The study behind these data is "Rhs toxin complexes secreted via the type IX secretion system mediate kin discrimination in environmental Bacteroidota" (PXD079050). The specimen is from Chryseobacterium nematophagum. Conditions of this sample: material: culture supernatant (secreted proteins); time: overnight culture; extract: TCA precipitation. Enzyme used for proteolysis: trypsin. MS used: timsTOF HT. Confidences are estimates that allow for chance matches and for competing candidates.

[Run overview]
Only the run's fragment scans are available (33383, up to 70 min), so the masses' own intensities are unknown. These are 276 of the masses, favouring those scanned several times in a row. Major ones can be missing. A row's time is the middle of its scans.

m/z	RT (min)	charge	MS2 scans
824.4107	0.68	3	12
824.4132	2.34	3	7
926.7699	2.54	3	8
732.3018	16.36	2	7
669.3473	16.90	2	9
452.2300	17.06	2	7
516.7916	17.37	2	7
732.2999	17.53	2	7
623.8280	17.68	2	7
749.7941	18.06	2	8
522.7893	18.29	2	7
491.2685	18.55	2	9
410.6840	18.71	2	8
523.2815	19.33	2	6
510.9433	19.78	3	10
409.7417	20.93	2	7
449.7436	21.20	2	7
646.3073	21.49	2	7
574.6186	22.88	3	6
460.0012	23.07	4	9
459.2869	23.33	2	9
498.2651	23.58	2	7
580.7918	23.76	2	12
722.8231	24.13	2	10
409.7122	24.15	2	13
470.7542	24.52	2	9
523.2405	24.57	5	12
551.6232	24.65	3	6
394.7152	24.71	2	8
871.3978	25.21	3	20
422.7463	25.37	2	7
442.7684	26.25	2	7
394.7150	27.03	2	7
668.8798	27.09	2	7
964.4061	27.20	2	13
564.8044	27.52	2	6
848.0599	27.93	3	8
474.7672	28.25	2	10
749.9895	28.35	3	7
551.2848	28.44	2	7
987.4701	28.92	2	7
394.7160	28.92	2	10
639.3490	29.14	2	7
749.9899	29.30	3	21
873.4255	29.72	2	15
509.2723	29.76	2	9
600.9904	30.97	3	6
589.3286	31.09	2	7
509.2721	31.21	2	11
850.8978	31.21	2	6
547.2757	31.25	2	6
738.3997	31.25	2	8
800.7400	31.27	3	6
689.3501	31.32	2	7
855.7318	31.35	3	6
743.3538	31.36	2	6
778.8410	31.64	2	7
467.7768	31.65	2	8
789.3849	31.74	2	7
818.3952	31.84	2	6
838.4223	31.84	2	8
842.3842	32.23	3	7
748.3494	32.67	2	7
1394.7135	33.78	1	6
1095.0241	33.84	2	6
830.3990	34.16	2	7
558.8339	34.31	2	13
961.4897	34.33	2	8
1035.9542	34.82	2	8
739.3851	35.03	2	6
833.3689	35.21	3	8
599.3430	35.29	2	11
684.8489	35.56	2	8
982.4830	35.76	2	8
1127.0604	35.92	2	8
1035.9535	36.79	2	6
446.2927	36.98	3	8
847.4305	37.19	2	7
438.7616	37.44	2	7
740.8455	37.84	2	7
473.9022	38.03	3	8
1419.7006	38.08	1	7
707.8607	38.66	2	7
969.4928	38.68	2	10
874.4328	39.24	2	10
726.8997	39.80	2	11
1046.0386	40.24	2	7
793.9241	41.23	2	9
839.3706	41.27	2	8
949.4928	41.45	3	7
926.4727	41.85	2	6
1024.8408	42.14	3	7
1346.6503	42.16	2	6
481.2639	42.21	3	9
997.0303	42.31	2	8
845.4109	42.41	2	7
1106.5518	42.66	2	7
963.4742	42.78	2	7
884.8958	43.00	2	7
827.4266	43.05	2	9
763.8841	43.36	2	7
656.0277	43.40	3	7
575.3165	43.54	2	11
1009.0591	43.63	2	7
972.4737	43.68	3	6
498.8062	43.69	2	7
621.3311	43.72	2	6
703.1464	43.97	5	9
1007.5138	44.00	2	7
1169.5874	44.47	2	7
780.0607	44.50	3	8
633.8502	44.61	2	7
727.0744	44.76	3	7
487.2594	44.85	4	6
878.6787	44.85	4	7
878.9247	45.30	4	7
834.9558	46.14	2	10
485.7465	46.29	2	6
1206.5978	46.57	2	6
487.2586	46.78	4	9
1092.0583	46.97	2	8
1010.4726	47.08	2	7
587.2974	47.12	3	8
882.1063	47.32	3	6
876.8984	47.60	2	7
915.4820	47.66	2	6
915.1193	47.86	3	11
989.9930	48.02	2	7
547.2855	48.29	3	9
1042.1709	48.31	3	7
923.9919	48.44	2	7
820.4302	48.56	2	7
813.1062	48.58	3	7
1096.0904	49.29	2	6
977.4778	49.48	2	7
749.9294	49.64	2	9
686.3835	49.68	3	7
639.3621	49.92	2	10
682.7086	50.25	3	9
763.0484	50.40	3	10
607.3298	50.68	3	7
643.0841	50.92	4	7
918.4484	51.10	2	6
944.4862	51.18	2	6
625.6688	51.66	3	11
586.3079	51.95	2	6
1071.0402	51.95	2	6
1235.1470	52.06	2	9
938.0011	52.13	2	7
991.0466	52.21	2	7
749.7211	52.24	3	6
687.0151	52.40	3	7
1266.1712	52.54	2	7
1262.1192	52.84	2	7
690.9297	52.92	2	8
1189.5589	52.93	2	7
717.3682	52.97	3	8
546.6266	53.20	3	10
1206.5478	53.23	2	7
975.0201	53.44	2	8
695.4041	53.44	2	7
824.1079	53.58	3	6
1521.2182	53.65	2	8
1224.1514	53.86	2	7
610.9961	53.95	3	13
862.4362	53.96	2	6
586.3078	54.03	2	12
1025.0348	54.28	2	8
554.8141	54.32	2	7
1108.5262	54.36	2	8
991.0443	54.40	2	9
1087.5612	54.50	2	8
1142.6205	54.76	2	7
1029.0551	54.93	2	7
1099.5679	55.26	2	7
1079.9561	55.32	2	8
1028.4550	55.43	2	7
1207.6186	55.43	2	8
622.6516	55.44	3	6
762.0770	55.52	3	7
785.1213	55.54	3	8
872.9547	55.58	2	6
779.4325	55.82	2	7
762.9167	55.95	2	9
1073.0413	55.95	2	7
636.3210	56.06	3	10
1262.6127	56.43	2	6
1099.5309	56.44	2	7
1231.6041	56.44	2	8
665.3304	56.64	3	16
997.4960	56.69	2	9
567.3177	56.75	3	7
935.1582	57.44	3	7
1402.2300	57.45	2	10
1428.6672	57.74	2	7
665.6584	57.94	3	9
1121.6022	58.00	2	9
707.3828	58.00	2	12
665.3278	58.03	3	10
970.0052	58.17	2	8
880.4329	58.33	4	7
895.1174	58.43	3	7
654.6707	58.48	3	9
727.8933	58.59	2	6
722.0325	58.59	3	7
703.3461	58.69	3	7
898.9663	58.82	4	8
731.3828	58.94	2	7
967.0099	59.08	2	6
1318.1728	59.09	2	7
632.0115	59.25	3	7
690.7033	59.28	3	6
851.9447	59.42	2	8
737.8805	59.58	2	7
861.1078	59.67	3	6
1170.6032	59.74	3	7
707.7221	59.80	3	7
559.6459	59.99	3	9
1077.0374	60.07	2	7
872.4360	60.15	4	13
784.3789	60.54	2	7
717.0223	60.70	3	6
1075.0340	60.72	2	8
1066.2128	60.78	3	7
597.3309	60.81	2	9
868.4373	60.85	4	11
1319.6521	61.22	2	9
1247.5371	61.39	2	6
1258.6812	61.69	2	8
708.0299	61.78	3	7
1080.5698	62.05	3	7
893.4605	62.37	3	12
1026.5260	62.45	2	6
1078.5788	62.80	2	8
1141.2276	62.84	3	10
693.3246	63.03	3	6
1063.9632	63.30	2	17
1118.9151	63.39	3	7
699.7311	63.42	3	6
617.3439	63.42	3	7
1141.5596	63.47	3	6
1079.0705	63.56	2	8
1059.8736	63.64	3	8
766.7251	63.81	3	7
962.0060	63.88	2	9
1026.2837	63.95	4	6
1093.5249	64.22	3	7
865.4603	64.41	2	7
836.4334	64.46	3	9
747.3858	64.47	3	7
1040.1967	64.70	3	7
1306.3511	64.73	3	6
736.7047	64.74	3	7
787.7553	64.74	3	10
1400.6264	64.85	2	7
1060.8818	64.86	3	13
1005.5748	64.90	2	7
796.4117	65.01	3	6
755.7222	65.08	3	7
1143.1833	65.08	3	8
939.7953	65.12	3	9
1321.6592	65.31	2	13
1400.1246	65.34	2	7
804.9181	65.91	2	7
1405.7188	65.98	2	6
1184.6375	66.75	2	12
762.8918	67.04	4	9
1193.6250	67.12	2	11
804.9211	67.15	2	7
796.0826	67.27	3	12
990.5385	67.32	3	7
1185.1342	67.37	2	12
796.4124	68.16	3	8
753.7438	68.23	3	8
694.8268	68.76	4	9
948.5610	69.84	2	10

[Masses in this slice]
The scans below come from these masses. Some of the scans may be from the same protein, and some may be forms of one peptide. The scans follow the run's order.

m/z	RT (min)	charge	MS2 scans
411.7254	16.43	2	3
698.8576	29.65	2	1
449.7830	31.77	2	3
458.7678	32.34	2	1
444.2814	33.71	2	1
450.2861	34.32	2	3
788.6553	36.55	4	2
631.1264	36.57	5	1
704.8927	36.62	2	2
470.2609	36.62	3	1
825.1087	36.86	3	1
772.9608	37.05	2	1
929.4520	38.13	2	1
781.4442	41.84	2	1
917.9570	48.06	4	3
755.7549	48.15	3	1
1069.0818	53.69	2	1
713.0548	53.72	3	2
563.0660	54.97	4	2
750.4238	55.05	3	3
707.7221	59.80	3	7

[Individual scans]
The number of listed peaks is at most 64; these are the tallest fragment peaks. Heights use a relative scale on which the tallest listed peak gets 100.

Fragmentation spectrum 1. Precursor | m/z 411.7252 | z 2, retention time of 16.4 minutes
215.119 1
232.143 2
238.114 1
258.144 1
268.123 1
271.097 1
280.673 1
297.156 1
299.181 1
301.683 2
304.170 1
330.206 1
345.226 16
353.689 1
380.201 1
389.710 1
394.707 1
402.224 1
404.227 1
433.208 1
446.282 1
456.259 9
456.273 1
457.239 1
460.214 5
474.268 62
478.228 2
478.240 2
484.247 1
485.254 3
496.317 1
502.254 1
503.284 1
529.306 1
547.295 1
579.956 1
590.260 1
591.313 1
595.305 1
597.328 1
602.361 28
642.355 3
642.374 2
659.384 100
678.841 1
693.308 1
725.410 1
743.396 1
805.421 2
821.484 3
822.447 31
Putative peptide: YGKEIGR
Match probability: 99%
Peak identities: y2 232.143, internal KE 258.144, y5(2+) 301.683, y3 345.226, y4-H2O 456.259, y4-NH3 457.239, b4-H2O 460.214, y4 474.268, b4 478.228, b5 591.313, y5 602.361, y6-NH3 642.355, y6 659.384, precursor 822.447

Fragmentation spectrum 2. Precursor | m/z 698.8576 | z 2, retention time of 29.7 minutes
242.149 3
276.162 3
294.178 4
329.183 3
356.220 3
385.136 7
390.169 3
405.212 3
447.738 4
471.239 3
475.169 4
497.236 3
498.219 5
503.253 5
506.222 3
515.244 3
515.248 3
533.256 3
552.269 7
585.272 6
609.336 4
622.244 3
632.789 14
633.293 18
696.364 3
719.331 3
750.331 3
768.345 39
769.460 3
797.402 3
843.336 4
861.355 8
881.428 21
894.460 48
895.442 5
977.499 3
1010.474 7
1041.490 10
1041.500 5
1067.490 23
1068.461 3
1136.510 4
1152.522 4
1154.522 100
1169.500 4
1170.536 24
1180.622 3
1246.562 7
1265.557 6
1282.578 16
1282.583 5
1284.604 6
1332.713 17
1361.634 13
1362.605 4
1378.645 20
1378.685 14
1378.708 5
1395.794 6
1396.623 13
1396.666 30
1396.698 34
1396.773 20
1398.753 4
Putative peptide: IIEM[Oxidation]PTSGYIEK
Match probability: 99%
Peak identities: b3 356.220, y8(2+) 447.738, b4 503.253, y5 609.336, y6 696.364, y7 797.402, y8 894.460, y9-CH4SO 977.499, y9 1041.490, y10-H2O 1152.522, y10 1170.536
Probable co-eluting peptide: IQSGEISEEEFK, charge 2, m/z 698.34; its peaks: b2 242.149, b3 329.183, b5 515.248, y4 552.269, y6 768.345, y7 881.428, y8 1010.474, y9 1067.490, y10 1154.522, y11 1282.583

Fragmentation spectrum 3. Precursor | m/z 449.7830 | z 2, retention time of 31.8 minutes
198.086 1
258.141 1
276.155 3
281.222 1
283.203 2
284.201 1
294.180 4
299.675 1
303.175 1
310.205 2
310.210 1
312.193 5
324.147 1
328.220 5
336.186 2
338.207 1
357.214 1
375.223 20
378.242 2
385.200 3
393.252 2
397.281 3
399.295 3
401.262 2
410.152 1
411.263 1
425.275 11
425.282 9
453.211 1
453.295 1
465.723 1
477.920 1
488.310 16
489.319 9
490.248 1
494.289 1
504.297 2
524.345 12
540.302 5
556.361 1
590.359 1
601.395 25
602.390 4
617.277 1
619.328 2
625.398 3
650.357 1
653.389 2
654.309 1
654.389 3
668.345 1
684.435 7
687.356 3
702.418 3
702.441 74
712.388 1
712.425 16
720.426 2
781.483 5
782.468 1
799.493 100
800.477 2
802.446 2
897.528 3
Putative peptide: VPTIIVEK
Match probability: 99%
Peak identities: y2-H2O 258.141, y2 276.155, internal PTI-H2O 294.180, internal PTI 312.193, y3-H2O 357.214, y3 375.223, b4-H2O 393.252, b4 411.263, internal PTII 425.275, y4 488.310, b5 524.345, y5 601.395, internal PTIIVE 653.389, y6-H2O 684.435, y6 702.441, y7-H2O 781.483, y7-NH3 782.468, y7 799.493

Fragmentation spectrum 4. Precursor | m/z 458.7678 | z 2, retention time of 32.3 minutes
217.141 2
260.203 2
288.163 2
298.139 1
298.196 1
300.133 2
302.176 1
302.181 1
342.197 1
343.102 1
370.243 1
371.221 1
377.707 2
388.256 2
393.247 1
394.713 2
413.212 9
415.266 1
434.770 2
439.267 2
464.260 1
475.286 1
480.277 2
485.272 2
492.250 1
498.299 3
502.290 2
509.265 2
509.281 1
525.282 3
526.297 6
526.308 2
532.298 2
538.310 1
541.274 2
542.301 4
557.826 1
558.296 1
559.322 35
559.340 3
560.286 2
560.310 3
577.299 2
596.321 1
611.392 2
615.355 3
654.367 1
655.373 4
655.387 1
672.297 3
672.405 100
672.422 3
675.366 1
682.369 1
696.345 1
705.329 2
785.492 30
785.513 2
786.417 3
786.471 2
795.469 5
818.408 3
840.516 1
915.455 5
Putative peptide: MLLGNQLK
Match probability: 99%
Peak identities: a2 217.141, internal GNQ 300.133, y3-H2O 370.243, y3 388.256, y7(2+) 393.247, internal LGNQ 413.212, y4-NH3 485.272, y5-NH3 542.301, y5 559.322, y6-NH3 655.373, y6 672.405, y7 785.492

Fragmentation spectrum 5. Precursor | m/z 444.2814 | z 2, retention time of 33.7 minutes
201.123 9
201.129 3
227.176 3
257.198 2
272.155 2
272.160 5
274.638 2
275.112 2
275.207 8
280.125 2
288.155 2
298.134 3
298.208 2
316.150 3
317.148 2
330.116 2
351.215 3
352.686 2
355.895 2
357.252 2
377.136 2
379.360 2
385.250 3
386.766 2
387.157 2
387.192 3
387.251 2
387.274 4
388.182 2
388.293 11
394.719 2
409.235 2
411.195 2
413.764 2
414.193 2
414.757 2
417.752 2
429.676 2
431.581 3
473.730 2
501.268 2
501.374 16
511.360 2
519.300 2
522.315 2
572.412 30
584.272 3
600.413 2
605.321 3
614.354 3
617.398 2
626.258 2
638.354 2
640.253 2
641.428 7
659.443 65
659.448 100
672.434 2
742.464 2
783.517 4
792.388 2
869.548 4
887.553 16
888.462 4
Putative peptide: DLSAILKK
Match probability: 99%
Peak identities: a2 201.123, internal IL 227.176, y2-H2O 257.198, internal LSA 272.160, y2 275.207, a3 288.155, b3 316.150, y7(2+) 386.766, b4 387.192, y3 388.293, y4 501.374, y5 572.412, y6-H2O 641.428, y6 659.443, precursor 887.553

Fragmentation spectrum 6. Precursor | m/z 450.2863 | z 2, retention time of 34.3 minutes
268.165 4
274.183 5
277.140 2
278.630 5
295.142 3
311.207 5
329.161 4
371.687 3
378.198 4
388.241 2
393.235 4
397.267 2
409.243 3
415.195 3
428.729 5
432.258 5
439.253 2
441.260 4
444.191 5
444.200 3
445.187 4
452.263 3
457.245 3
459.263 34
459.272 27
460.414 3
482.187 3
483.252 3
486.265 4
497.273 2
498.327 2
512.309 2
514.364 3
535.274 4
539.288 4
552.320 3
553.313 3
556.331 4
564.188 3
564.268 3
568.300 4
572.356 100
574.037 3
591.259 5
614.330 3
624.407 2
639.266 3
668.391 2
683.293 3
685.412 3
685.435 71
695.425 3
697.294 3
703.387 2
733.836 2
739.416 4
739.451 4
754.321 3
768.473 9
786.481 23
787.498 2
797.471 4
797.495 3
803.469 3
Putative peptide: LTIIAVNR
Match probability: 90%
Peak identities: y4-H2O 441.260, y4 459.272, y5 572.356, y6 685.435, y7-H2O 768.473, y7 786.481

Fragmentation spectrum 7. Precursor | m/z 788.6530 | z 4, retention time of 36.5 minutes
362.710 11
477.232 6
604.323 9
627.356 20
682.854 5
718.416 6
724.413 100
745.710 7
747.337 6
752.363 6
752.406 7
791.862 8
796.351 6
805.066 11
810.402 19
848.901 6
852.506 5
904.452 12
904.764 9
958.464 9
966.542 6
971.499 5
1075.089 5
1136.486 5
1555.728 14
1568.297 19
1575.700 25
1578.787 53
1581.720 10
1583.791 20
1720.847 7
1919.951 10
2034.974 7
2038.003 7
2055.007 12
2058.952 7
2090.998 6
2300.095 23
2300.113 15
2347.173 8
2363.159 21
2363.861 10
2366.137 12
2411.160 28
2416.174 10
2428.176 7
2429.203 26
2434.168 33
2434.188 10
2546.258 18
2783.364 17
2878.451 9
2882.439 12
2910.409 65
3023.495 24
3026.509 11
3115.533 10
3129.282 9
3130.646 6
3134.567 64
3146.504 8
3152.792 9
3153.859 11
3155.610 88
Putative peptide: KIEAYIAEGEKAQHELDEMNKPGAVQPR
Match probability: 90%
Peak identities: y7(2+) 362.710, b16(3+) 604.323, y6 627.356, b6 718.416, y7 724.413, y8 852.506, y9 966.542, y14 1583.791, y15 1720.847, y17 1919.951, b18-NH3 2038.003, b18 2055.007, b20 2300.095, y21 2363.159, b21-NH3 2411.160, y22-H2O 2416.174, b21 2428.176, y22 2434.188, y26 2910.409, y27 3023.495

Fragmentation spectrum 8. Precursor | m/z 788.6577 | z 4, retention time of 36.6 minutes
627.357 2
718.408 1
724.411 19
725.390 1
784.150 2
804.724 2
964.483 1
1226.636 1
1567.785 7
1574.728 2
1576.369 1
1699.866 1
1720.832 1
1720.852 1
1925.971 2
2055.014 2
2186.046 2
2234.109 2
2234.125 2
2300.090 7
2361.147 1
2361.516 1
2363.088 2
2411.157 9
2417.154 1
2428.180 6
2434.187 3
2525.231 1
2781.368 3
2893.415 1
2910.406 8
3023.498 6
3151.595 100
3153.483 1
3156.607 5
Same precursor as scan 7 and at about the same time. Shared peaks include scan 7's b20, b21, y6, y7, y15, y22, y26 and y27.
Putative peptide: KIEAYIAEGEKAQHELDEMNKPGAVQPR
Match probability: 90%
Peak identities: y6 627.357, b6 718.408, y7 724.411, precursor-H2O(4+) 784.150, y11 1226.636, y15 1720.852, b17 1925.971, b18 2055.014, b19 2186.046, y20 2234.109, b20 2300.090, b21-NH3 2411.157, y22-NH3 2417.154, b21 2428.180, y22 2434.187, b22 2525.231, y25 2781.368, y26-NH3 2893.415, y26 2910.406, y27 3023.498, precursor 3151.595

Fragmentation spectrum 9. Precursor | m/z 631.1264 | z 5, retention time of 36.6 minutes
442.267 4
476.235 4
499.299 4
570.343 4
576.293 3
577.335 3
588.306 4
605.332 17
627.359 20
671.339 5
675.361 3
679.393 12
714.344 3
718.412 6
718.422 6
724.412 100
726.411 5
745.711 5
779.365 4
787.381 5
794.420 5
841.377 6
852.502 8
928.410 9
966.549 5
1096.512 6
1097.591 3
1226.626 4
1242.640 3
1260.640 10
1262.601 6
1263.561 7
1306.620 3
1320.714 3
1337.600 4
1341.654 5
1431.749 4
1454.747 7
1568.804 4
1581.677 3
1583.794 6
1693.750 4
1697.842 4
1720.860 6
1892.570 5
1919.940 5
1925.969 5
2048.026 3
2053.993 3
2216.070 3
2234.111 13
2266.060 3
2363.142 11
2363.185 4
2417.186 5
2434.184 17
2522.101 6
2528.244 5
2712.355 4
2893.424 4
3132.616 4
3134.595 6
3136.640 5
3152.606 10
Same neutral mass as scan 8, at another charge and at about the same time. Shared peaks include scan 8's b6, b17, y6, y7, y11, y15, y20 and y22.
Putative peptide: KIEAYIAEGEKAQHELDEMNKPGAVQPR
Match probability: 99%
Peak identities: b4 442.267, y4 499.299, y5 570.343, a5 577.335, b5-NH3 588.306, b5 605.332, y6 627.359, y12(2+) 671.339, b6 718.412, y7 724.412, y8 852.502, y9 966.549, y10 1097.591, y11 1226.626, y12 1341.654, b13 1431.749, y13 1454.747, b14 1568.804, y14 1583.794, b15 1697.842, y15 1720.860, y17 1919.940, b17 1925.969, y18 2048.026, y20-H2O 2216.070, y20 2234.111, y21 2363.142, y22-NH3 2417.186, y22 2434.184, y26-NH3 2893.424

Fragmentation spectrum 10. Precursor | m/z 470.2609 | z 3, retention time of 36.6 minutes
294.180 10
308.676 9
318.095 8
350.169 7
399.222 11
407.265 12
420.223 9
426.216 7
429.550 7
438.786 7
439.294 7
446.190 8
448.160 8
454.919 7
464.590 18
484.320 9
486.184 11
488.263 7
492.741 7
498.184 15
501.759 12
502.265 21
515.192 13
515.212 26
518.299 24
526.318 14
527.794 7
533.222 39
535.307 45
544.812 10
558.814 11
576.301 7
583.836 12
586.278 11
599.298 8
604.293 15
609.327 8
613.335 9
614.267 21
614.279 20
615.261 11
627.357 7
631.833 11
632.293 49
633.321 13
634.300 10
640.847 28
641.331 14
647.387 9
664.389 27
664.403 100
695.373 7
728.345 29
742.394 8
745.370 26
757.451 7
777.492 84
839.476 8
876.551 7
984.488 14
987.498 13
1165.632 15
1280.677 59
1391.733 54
Putative peptide: KDDSSVIKEIFK
Match probability: 99%
Peak identities: y2 294.180, internal DDS 318.095, y3 407.265, y7(2+) 438.786, b4 446.190, precursor-NH3(3+) 464.590, b9(2+) 501.759, b5-H2O 515.212, y4-H2O 518.299, b5 533.222, a6 604.293, b6-H2O 614.279, b6-NH3 615.261, b11(2+) 631.833, b6 632.293, y11(2+) 640.847, y5-NH3 647.387, y5 664.403, b7-NH3 728.345, b7 745.370, y6 777.492, y7 876.551, b9-H2O 984.488, y10 1165.632, y11 1280.677

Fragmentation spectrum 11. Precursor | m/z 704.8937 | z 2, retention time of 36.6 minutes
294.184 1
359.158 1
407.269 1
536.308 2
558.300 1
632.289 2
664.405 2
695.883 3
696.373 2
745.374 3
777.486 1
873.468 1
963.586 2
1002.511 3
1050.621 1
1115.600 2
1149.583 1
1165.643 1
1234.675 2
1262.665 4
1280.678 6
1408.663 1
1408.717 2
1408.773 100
Same neutral mass as scan 10, in a different charge state and at about the same time. The peaks in common include that scan's b6, b7, y2, y3, y5, y6, y10 and y11.
Putative peptide: KDDSSVIKEIFK
Match probability: 99%
Peak identities: y2 294.184, b3 359.158, y3 407.269, y4 536.308, b10(2+) 558.300, b6 632.289, y5 664.405, precursor-H2O(2+) 695.883, precursor-NH3(2+) 696.373, b7 745.374, y6 777.486, b8 873.468, y8 963.586, b9 1002.511, y9 1050.621, b10 1115.600, y10 1165.643, a11 1234.675, b11 1262.665, y11 1280.678, precursor 1408.773

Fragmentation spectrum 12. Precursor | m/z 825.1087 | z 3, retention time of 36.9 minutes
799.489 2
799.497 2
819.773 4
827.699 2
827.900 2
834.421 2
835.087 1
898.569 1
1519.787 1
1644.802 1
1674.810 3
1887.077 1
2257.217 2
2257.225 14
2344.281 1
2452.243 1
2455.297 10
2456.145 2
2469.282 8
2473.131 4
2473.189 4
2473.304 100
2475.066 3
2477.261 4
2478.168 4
Putative peptide: ESPTGDEGRYNIQKVPTIIVEK
Match probability: 60%
Peak identities: y7 799.489, y8 898.569, b15 1674.810, y16 1887.077, y20 2257.217, y21 2344.281, precursor 2473.304

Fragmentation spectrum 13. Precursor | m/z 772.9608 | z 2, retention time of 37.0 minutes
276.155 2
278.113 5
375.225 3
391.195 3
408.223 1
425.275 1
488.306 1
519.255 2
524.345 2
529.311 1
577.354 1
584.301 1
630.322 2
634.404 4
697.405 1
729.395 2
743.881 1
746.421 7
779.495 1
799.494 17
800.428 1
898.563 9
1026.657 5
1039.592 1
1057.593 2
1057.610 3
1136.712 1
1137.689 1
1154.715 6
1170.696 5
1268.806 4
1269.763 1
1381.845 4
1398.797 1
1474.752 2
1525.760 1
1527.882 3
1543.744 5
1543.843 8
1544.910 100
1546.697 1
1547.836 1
Compared with scan 3, the neutral mass is about 646.36 Da heavier. Shared peaks include that scan's y2, y3, y4 and y7. Shifted by that mass: that scan's b4 to 1057.610 (b9 here), b5 to 1170.696 (b10 here).
Putative peptide: YNIQKVPTIIVEK
Match probability: 99%
Peak identities: y2 276.155, b2 278.113, y3 375.225, b3 391.195, internal PTII 425.275, y4 488.306, b4 519.255, internal PTIIV 524.345, b9(2+) 529.311, b5-NH3 630.322, y11(2+) 634.404, b6-NH3 729.395, b6 746.421, y7 799.494, y8 898.563, y9 1026.657, b9-H2O 1039.592, b9 1057.610, y10-H2O 1136.712, y10-NH3 1137.689, y10 1154.715, b10 1170.696, b11 1269.763, y12 1381.845, b12 1398.797, precursor 1544.910

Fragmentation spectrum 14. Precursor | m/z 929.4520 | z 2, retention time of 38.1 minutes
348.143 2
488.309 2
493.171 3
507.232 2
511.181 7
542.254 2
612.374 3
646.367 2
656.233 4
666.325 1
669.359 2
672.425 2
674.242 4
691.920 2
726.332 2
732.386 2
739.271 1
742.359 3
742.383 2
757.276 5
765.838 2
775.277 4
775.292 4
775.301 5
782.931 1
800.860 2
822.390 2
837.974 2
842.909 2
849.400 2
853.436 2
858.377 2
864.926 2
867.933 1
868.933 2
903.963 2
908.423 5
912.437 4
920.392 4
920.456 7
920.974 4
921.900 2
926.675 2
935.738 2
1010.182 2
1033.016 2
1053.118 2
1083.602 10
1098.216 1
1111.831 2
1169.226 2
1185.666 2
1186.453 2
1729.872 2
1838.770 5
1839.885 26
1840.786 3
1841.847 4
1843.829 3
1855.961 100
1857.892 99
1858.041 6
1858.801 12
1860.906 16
Putative peptide: EHDEYTPDAQAIVELK
Match probability: 90%
Peak identities: y4 488.309, b4-H2O 493.171, b4 511.181, b5-H2O 656.233, y6 672.425, b5 674.242, b13-H2O(2+) 726.332, b6-H2O 757.276, b6 775.292, y15(2+) 864.926, precursor-H2O(2+) 920.456, y10 1083.602, b10 1186.453, precursor 1857.892

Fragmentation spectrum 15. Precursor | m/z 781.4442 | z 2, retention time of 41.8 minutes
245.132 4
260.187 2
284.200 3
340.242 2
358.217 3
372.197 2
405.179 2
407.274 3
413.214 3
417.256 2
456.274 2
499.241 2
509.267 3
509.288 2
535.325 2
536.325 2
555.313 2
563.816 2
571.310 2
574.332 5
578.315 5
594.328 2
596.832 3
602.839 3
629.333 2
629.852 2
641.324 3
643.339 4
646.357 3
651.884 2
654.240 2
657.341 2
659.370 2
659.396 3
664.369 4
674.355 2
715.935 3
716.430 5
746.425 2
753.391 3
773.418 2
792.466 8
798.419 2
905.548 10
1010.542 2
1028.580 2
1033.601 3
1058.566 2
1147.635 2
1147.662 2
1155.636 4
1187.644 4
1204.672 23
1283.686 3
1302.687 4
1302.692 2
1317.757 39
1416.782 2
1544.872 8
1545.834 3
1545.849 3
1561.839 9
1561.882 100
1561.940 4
Relative to scan 4, this peptide measures about 645.35 Da heavier. Shifted by that mass, divided by the ion's charge: that scan's y3 to 1033.601 (y8 here), y5 to 1204.672 (y10 here), y6 to 1317.757 (y11 here), y7(2+) to 715.935 (y12(2+) here).
Putative peptide: MLLGNQLKEQFLK
Match probability: 99%
Peak identities: b2 245.132, internal LLG 284.200, b3 358.217, internal EQF 405.179, internal LGNQ 413.214, y4 535.325, y9(2+) 574.332, b10(2+) 578.315, y10-NH3(2+) 594.328, y10(2+) 602.839, b11-NH3(2+) 643.339, y5-H2O 646.357, b6 657.341, y5 664.369, y12(2+) 715.935, y12(2+) M+1 716.430, b7-NH3 753.391, y6 792.466, y7 905.548, b9-NH3 1010.542, y8 1033.601, y9 1147.635, b10 1155.636, y10-NH3 1187.644, y10 1204.672, b11 1302.687, y11 1317.757, precursor 1561.882

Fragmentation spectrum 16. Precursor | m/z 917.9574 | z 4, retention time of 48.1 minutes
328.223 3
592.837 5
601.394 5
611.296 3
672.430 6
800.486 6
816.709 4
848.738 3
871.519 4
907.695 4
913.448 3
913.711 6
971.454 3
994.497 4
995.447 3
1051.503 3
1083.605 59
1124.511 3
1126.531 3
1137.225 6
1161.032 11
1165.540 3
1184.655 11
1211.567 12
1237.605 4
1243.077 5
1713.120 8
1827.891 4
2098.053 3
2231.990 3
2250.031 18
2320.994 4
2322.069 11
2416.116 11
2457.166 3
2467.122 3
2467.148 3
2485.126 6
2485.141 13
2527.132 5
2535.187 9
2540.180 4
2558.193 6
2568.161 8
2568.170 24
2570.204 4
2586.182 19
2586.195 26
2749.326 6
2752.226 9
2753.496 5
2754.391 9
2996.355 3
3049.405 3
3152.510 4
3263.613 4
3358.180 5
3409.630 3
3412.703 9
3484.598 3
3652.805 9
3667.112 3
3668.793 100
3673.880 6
Compared with scan 14, the neutral mass is about 1810.91 Da heavier. The peaks in common include that scan's y6 and y10. Moved by the same mass: that scan's b4 to 2322.069 (b18 here), b5 to 2485.141 (b19 here), b6 to 2586.182 (b20 here).
Putative peptide: EQFLKEPYADWYIKEHDEYTPDAQAIVELK
Match probability: 90%
Peak identities: y11(2+) 592.837, y5 601.394, b10(2+) 611.296, y6 672.430, y7 800.486, y8 871.519, precursor-H2O(4+) 913.448, y10 1083.605, y11 1184.655, b19(2+) 1243.077, b18 2322.069, b19-H2O 2467.122, b19 2485.141, a20 2558.193, b20-H2O 2568.170, b20 2586.182, b28 3409.630, precursor 3668.793

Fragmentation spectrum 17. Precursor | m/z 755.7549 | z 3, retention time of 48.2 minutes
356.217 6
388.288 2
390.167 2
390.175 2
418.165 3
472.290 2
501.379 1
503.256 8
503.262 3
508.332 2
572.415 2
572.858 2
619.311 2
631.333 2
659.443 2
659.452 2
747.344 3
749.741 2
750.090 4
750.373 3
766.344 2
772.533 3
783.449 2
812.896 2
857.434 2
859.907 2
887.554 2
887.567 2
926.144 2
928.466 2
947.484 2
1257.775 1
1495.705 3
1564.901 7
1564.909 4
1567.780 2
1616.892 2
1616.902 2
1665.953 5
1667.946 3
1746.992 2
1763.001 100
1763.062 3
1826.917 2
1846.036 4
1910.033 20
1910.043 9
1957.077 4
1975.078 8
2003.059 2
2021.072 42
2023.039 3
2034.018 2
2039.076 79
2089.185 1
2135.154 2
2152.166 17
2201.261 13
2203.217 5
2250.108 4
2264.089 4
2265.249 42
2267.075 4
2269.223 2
Compared with scan 2, this peptide measures about 868.54 Da heavier. The peaks in common include scan 2's b3 and b4. Moved by the same mass: that scan's y6 to 1564.901 (y14 here), y7 to 1665.953 (y15 here), y8 to 1763.001 (y16 here), y9 to 1910.033 (y17 here), y10 to 2039.076 (y18 here).
Putative peptide: IIEM[Oxidation]PTSGYIEKDLSAILKK
Match probability: 99%
Peak identities: b3 356.217, y3 388.288, y4 501.379, b4 503.256, y9(2+) 508.332, y5 572.415, y10(2+) 572.858, internal PTSGYI 619.311, y6 659.443, precursor-H2O(3+) 749.741, precursor-NH3(3+) 750.090, y7 772.533, y8 887.554, y11 1257.775, y14 1564.901, y15 1665.953, y16 1763.001, y17-CH4SO 1846.036, y17 1910.033, y18-CH4SO 1975.078, y18-H2O 2021.072, y18 2039.076, y19-NH3 2135.154, y19 2152.166, precursor 2265.249

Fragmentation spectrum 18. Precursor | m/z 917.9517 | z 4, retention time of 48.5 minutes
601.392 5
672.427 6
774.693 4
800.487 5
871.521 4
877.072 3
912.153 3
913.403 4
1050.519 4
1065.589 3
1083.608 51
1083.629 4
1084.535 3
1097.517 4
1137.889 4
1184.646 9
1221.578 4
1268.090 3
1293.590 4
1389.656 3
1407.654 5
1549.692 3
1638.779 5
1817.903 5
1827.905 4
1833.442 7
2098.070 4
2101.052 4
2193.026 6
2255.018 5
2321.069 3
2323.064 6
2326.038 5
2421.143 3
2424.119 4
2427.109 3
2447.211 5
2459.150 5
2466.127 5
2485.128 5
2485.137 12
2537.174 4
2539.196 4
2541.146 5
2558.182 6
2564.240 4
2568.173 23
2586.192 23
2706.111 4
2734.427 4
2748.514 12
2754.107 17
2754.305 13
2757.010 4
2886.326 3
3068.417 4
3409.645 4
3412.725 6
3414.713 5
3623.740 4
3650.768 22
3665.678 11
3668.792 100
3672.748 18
Same precursor as scan 16 and at about the same time. The peaks in common include scan 16's b19, b20, y5, y6, y7, y8, y10 and y11.
Putative peptide: EQFLKEPYADWYIKEHDEYTPDAQAIVELK
Match probability: 90%
Peak identities: y5 601.392, y6 672.427, b18(3+) 774.693, y7 800.487, y8 871.521, y10-H2O 1065.589, y10 1083.608, y28(3+) 1137.889, y11 1184.646, b10 1221.578, b20(2+) 1293.590, b11-H2O 1389.656, b11 1407.654, b17 2193.026, b19 2485.137, a20 2558.182, b20-H2O 2568.173, b20 2586.192, b25 3068.417, precursor 3668.792

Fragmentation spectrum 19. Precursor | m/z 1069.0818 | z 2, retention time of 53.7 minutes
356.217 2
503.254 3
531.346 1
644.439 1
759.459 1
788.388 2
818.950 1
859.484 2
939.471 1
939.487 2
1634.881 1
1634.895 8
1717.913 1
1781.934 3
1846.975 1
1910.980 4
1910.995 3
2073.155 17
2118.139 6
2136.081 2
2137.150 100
Relative to scan 17, this peptide measures about 128.09 Da lighter. The peaks in common include that scan's b3 and b4. Shifted by that mass: scan 17's y6 to 531.346 (y5 here), y7 to 644.439 (y6 here), y8 to 759.459 (y7 here), y16 to 1634.895 (y15 here), y17 to 1781.934 (y16 here).
Putative peptide: IIEM[Oxidation]PTSGYIEKDLSAILK
Match probability: 90%
Peak identities: b3 356.217, b4 503.254, y5 531.346, y6 644.439, y7 759.459, b7 788.388, b17(2+) 939.487, y15 1634.895, y16 1781.934, y17-CH4SO 1846.975, y17 1910.980, precursor 2137.150

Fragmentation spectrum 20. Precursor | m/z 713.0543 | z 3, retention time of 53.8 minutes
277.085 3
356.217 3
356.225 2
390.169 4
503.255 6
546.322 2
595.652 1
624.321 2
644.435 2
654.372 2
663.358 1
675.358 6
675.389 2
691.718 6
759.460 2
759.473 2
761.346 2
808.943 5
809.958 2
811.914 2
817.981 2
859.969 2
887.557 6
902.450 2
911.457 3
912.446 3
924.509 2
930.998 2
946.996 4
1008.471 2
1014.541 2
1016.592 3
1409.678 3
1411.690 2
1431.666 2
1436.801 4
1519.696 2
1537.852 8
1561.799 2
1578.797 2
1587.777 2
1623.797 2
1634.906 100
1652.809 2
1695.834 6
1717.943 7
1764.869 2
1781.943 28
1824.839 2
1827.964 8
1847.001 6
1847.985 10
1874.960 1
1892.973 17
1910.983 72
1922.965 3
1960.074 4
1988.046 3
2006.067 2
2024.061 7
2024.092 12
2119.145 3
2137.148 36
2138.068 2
The same neutral mass as scan 19, in a different charge state and at about the same time. Shared peaks include scan 19's b3, b4, y6, y7, y15, y16 and y17.
Putative peptide: IIEM[Oxidation]PTSGYIEKDLSAILK
Match probability: 99%
Peak identities: internal EM[Oxidation] 277.085, b3 356.217, internal IEM[Oxidation] 390.169, b4 503.255, y6 644.435, y18(3+) 675.358, y12(2+) 675.389, precursor-CH4SO(3+) 691.718, y7 759.460, y15-H2O(2+) 808.943, y8 887.557, y17-H2O(2+) 946.996, b9 1008.471, y9 1016.592, y13 1436.801, y14 1537.852, y15 1634.906, y16-CH4SO 1717.943, b16 1764.869, y16 1781.943, y17-H2O 1892.973, y17 1910.983, y18-CH4SO 1960.074, y18-H2O 2006.067, y18 2024.061, precursor 2137.148

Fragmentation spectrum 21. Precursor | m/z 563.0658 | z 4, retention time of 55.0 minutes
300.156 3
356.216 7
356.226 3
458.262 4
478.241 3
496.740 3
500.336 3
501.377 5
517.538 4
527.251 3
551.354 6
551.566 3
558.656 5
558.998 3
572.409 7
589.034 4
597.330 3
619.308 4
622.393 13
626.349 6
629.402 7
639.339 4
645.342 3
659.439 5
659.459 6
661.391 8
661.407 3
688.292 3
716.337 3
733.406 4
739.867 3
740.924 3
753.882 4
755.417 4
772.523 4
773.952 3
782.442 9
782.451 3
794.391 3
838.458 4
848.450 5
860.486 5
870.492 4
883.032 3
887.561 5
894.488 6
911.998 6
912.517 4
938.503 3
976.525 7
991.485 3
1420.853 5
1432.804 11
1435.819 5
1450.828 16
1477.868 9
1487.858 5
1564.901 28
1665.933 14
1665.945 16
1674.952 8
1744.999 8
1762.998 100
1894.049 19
Relative to scan 17, the neutral mass is about 16.01 Da lighter. The peaks in common include that scan's y4, y5, y6, y7, y8, y14, y15 and y16. Moved by the same mass: that scan's y17 to 1894.049.
Putative peptide: IIEMPTSGYIEKDLSAILKK
Match probability: 99%
Peak identities: b3 356.216, y4 501.377, y5 572.409, internal PTSGYI 619.308, y11(2+) 629.402, y6 659.439, y7 772.523, y14-H2O(2+) 773.952, y8 887.561, y17-H2O(2+) 938.503, y12 1420.853, y13 1477.868, y14 1564.901, y15 1665.945, y16-H2O 1744.999, y16 1762.998, y17 1894.049

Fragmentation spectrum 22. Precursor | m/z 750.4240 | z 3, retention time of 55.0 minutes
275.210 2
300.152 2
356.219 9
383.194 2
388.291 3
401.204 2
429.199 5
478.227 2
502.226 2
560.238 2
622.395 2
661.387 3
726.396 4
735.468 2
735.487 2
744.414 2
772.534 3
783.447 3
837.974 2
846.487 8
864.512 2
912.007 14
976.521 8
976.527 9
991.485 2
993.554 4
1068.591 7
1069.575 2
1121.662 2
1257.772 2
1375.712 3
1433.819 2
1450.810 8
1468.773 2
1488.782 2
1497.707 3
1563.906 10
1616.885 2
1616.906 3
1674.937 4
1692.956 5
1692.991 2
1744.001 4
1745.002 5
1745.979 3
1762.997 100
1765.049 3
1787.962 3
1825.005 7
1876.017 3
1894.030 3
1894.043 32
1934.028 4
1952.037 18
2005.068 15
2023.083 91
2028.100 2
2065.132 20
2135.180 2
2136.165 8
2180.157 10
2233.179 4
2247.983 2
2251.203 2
The same neutral mass as scan 21, in a different charge state and at about the same time. Shared peaks include scan 21's b3, y7, y16 and y17.
Putative peptide: IIEMPTSGYIEKDLSAILKK
Match probability: 90%
Peak identities: y2 275.210, b3 356.219, y3 388.291, precursor-H2O(3+) 744.414, y7 772.534, y19(2+) 1068.591, y11 1257.772, y16-H2O 1745.002, y16-NH3 1745.979, y16 1762.997, y17-H2O 1876.017, y17 1894.030, y18-H2O 2005.068, y18 2023.083, y19 2136.165

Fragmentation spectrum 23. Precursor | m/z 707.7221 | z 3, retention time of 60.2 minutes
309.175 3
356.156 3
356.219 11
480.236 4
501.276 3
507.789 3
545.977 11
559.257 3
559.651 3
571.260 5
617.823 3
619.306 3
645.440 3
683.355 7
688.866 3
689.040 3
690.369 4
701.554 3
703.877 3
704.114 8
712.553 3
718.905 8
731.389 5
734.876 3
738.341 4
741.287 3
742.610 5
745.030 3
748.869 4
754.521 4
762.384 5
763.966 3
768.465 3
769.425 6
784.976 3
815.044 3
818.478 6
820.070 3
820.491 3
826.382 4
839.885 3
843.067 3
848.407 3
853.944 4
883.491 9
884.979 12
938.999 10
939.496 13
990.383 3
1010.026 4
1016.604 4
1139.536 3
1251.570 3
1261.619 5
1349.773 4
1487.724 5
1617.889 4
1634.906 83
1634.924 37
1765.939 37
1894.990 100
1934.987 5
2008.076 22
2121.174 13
Relative to scan 20, the neutral mass is about 16.00 Da lighter. Shared peaks include that scan's b3, y9 and y15. Shifted by that mass: that scan's y16 to 1765.939, y17 to 1894.990, y18 to 2008.076.
Putative peptide: IIEMPTSGYIEKDLSAILK
Match probability: 90%
Peak identities: b3 356.219, y13(2+) 718.905, y14(2+) 769.425, y17-H2O(2+) 938.999, y17-H2O(2+) M+1 939.496, y9 1016.604, y12 1349.773, y15-NH3 1617.889, y15 1634.906, y16 1765.939, y17 1894.990, y18 2008.076

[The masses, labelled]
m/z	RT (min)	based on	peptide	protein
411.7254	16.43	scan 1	YGKEIGR	Thioredoxin (A0A3M7LDF9)
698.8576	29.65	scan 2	IIEM[Oxidation]PTSGYIEK	Thioredoxin (A0A3M7LDF9)
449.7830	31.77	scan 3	VPTIIVEK	Thioredoxin (A0A3M7LDF9)
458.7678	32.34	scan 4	MLLGNQLK	Thioredoxin (A0A3M7LDF9)
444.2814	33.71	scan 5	DLSAILKK	Thioredoxin (A0A3M7LDF9)
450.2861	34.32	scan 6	LTIIAVNR	Thioredoxin (A0A3M7LDF9)
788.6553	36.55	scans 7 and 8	KIEAYIAEGEKAQHELDEMNKPGAVQPR	Uncharacterized protein (A0A3M7LDS7)
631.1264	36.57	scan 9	KIEAYIAEGEKAQHELDEMNKPGAVQPR	Uncharacterized protein (A0A3M7LDS7)
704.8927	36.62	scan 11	KDDSSVIKEIFK	Thioredoxin (A0A3M7LDF9)
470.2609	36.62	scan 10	KDDSSVIKEIFK	Thioredoxin (A0A3M7LDF9)
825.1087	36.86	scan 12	ESPTGDEGRYNIQKVPTIIVEK (uncertain)	Thioredoxin (A0A3M7LDF9), if the peptide is right
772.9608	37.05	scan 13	YNIQKVPTIIVEK	Thioredoxin (A0A3M7LDF9)
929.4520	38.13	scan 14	EHDEYTPDAQAIVELK	Thioredoxin (A0A3M7LDF9)
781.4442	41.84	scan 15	MLLGNQLKEQFLK	Thioredoxin (A0A3M7LDF9)
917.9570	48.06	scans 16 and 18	EQFLKEPYADWYIKEHDEYTPDAQAIVELK	Thioredoxin (A0A3M7LDF9)
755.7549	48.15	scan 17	IIEM[Oxidation]PTSGYIEKDLSAILKK	Thioredoxin (A0A3M7LDF9)
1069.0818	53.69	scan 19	IIEM[Oxidation]PTSGYIEKDLSAILK	Thioredoxin (A0A3M7LDF9)
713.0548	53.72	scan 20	IIEM[Oxidation]PTSGYIEKDLSAILK	Thioredoxin (A0A3M7LDF9)
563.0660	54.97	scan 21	IIEMPTSGYIEKDLSAILKK	Thioredoxin (A0A3M7LDF9)
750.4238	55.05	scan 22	IIEMPTSGYIEKDLSAILKK	Thioredoxin (A0A3M7LDF9)
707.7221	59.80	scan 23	IIEMPTSGYIEKDLSAILK	Thioredoxin (A0A3M7LDF9)

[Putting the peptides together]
- Scans 1, 2, 3, 4, 5, 6, 10, 11, 13, 14, 15, 16, 17, 18, 19, 20, 21, 22 and 23: 13 peptides of Thioredoxin (D1632_11030, A0A3M7LDF9). These scans cover residues 40-77, 118-125 and 137-187 of its 187 residues. Scan 12 may belong here too.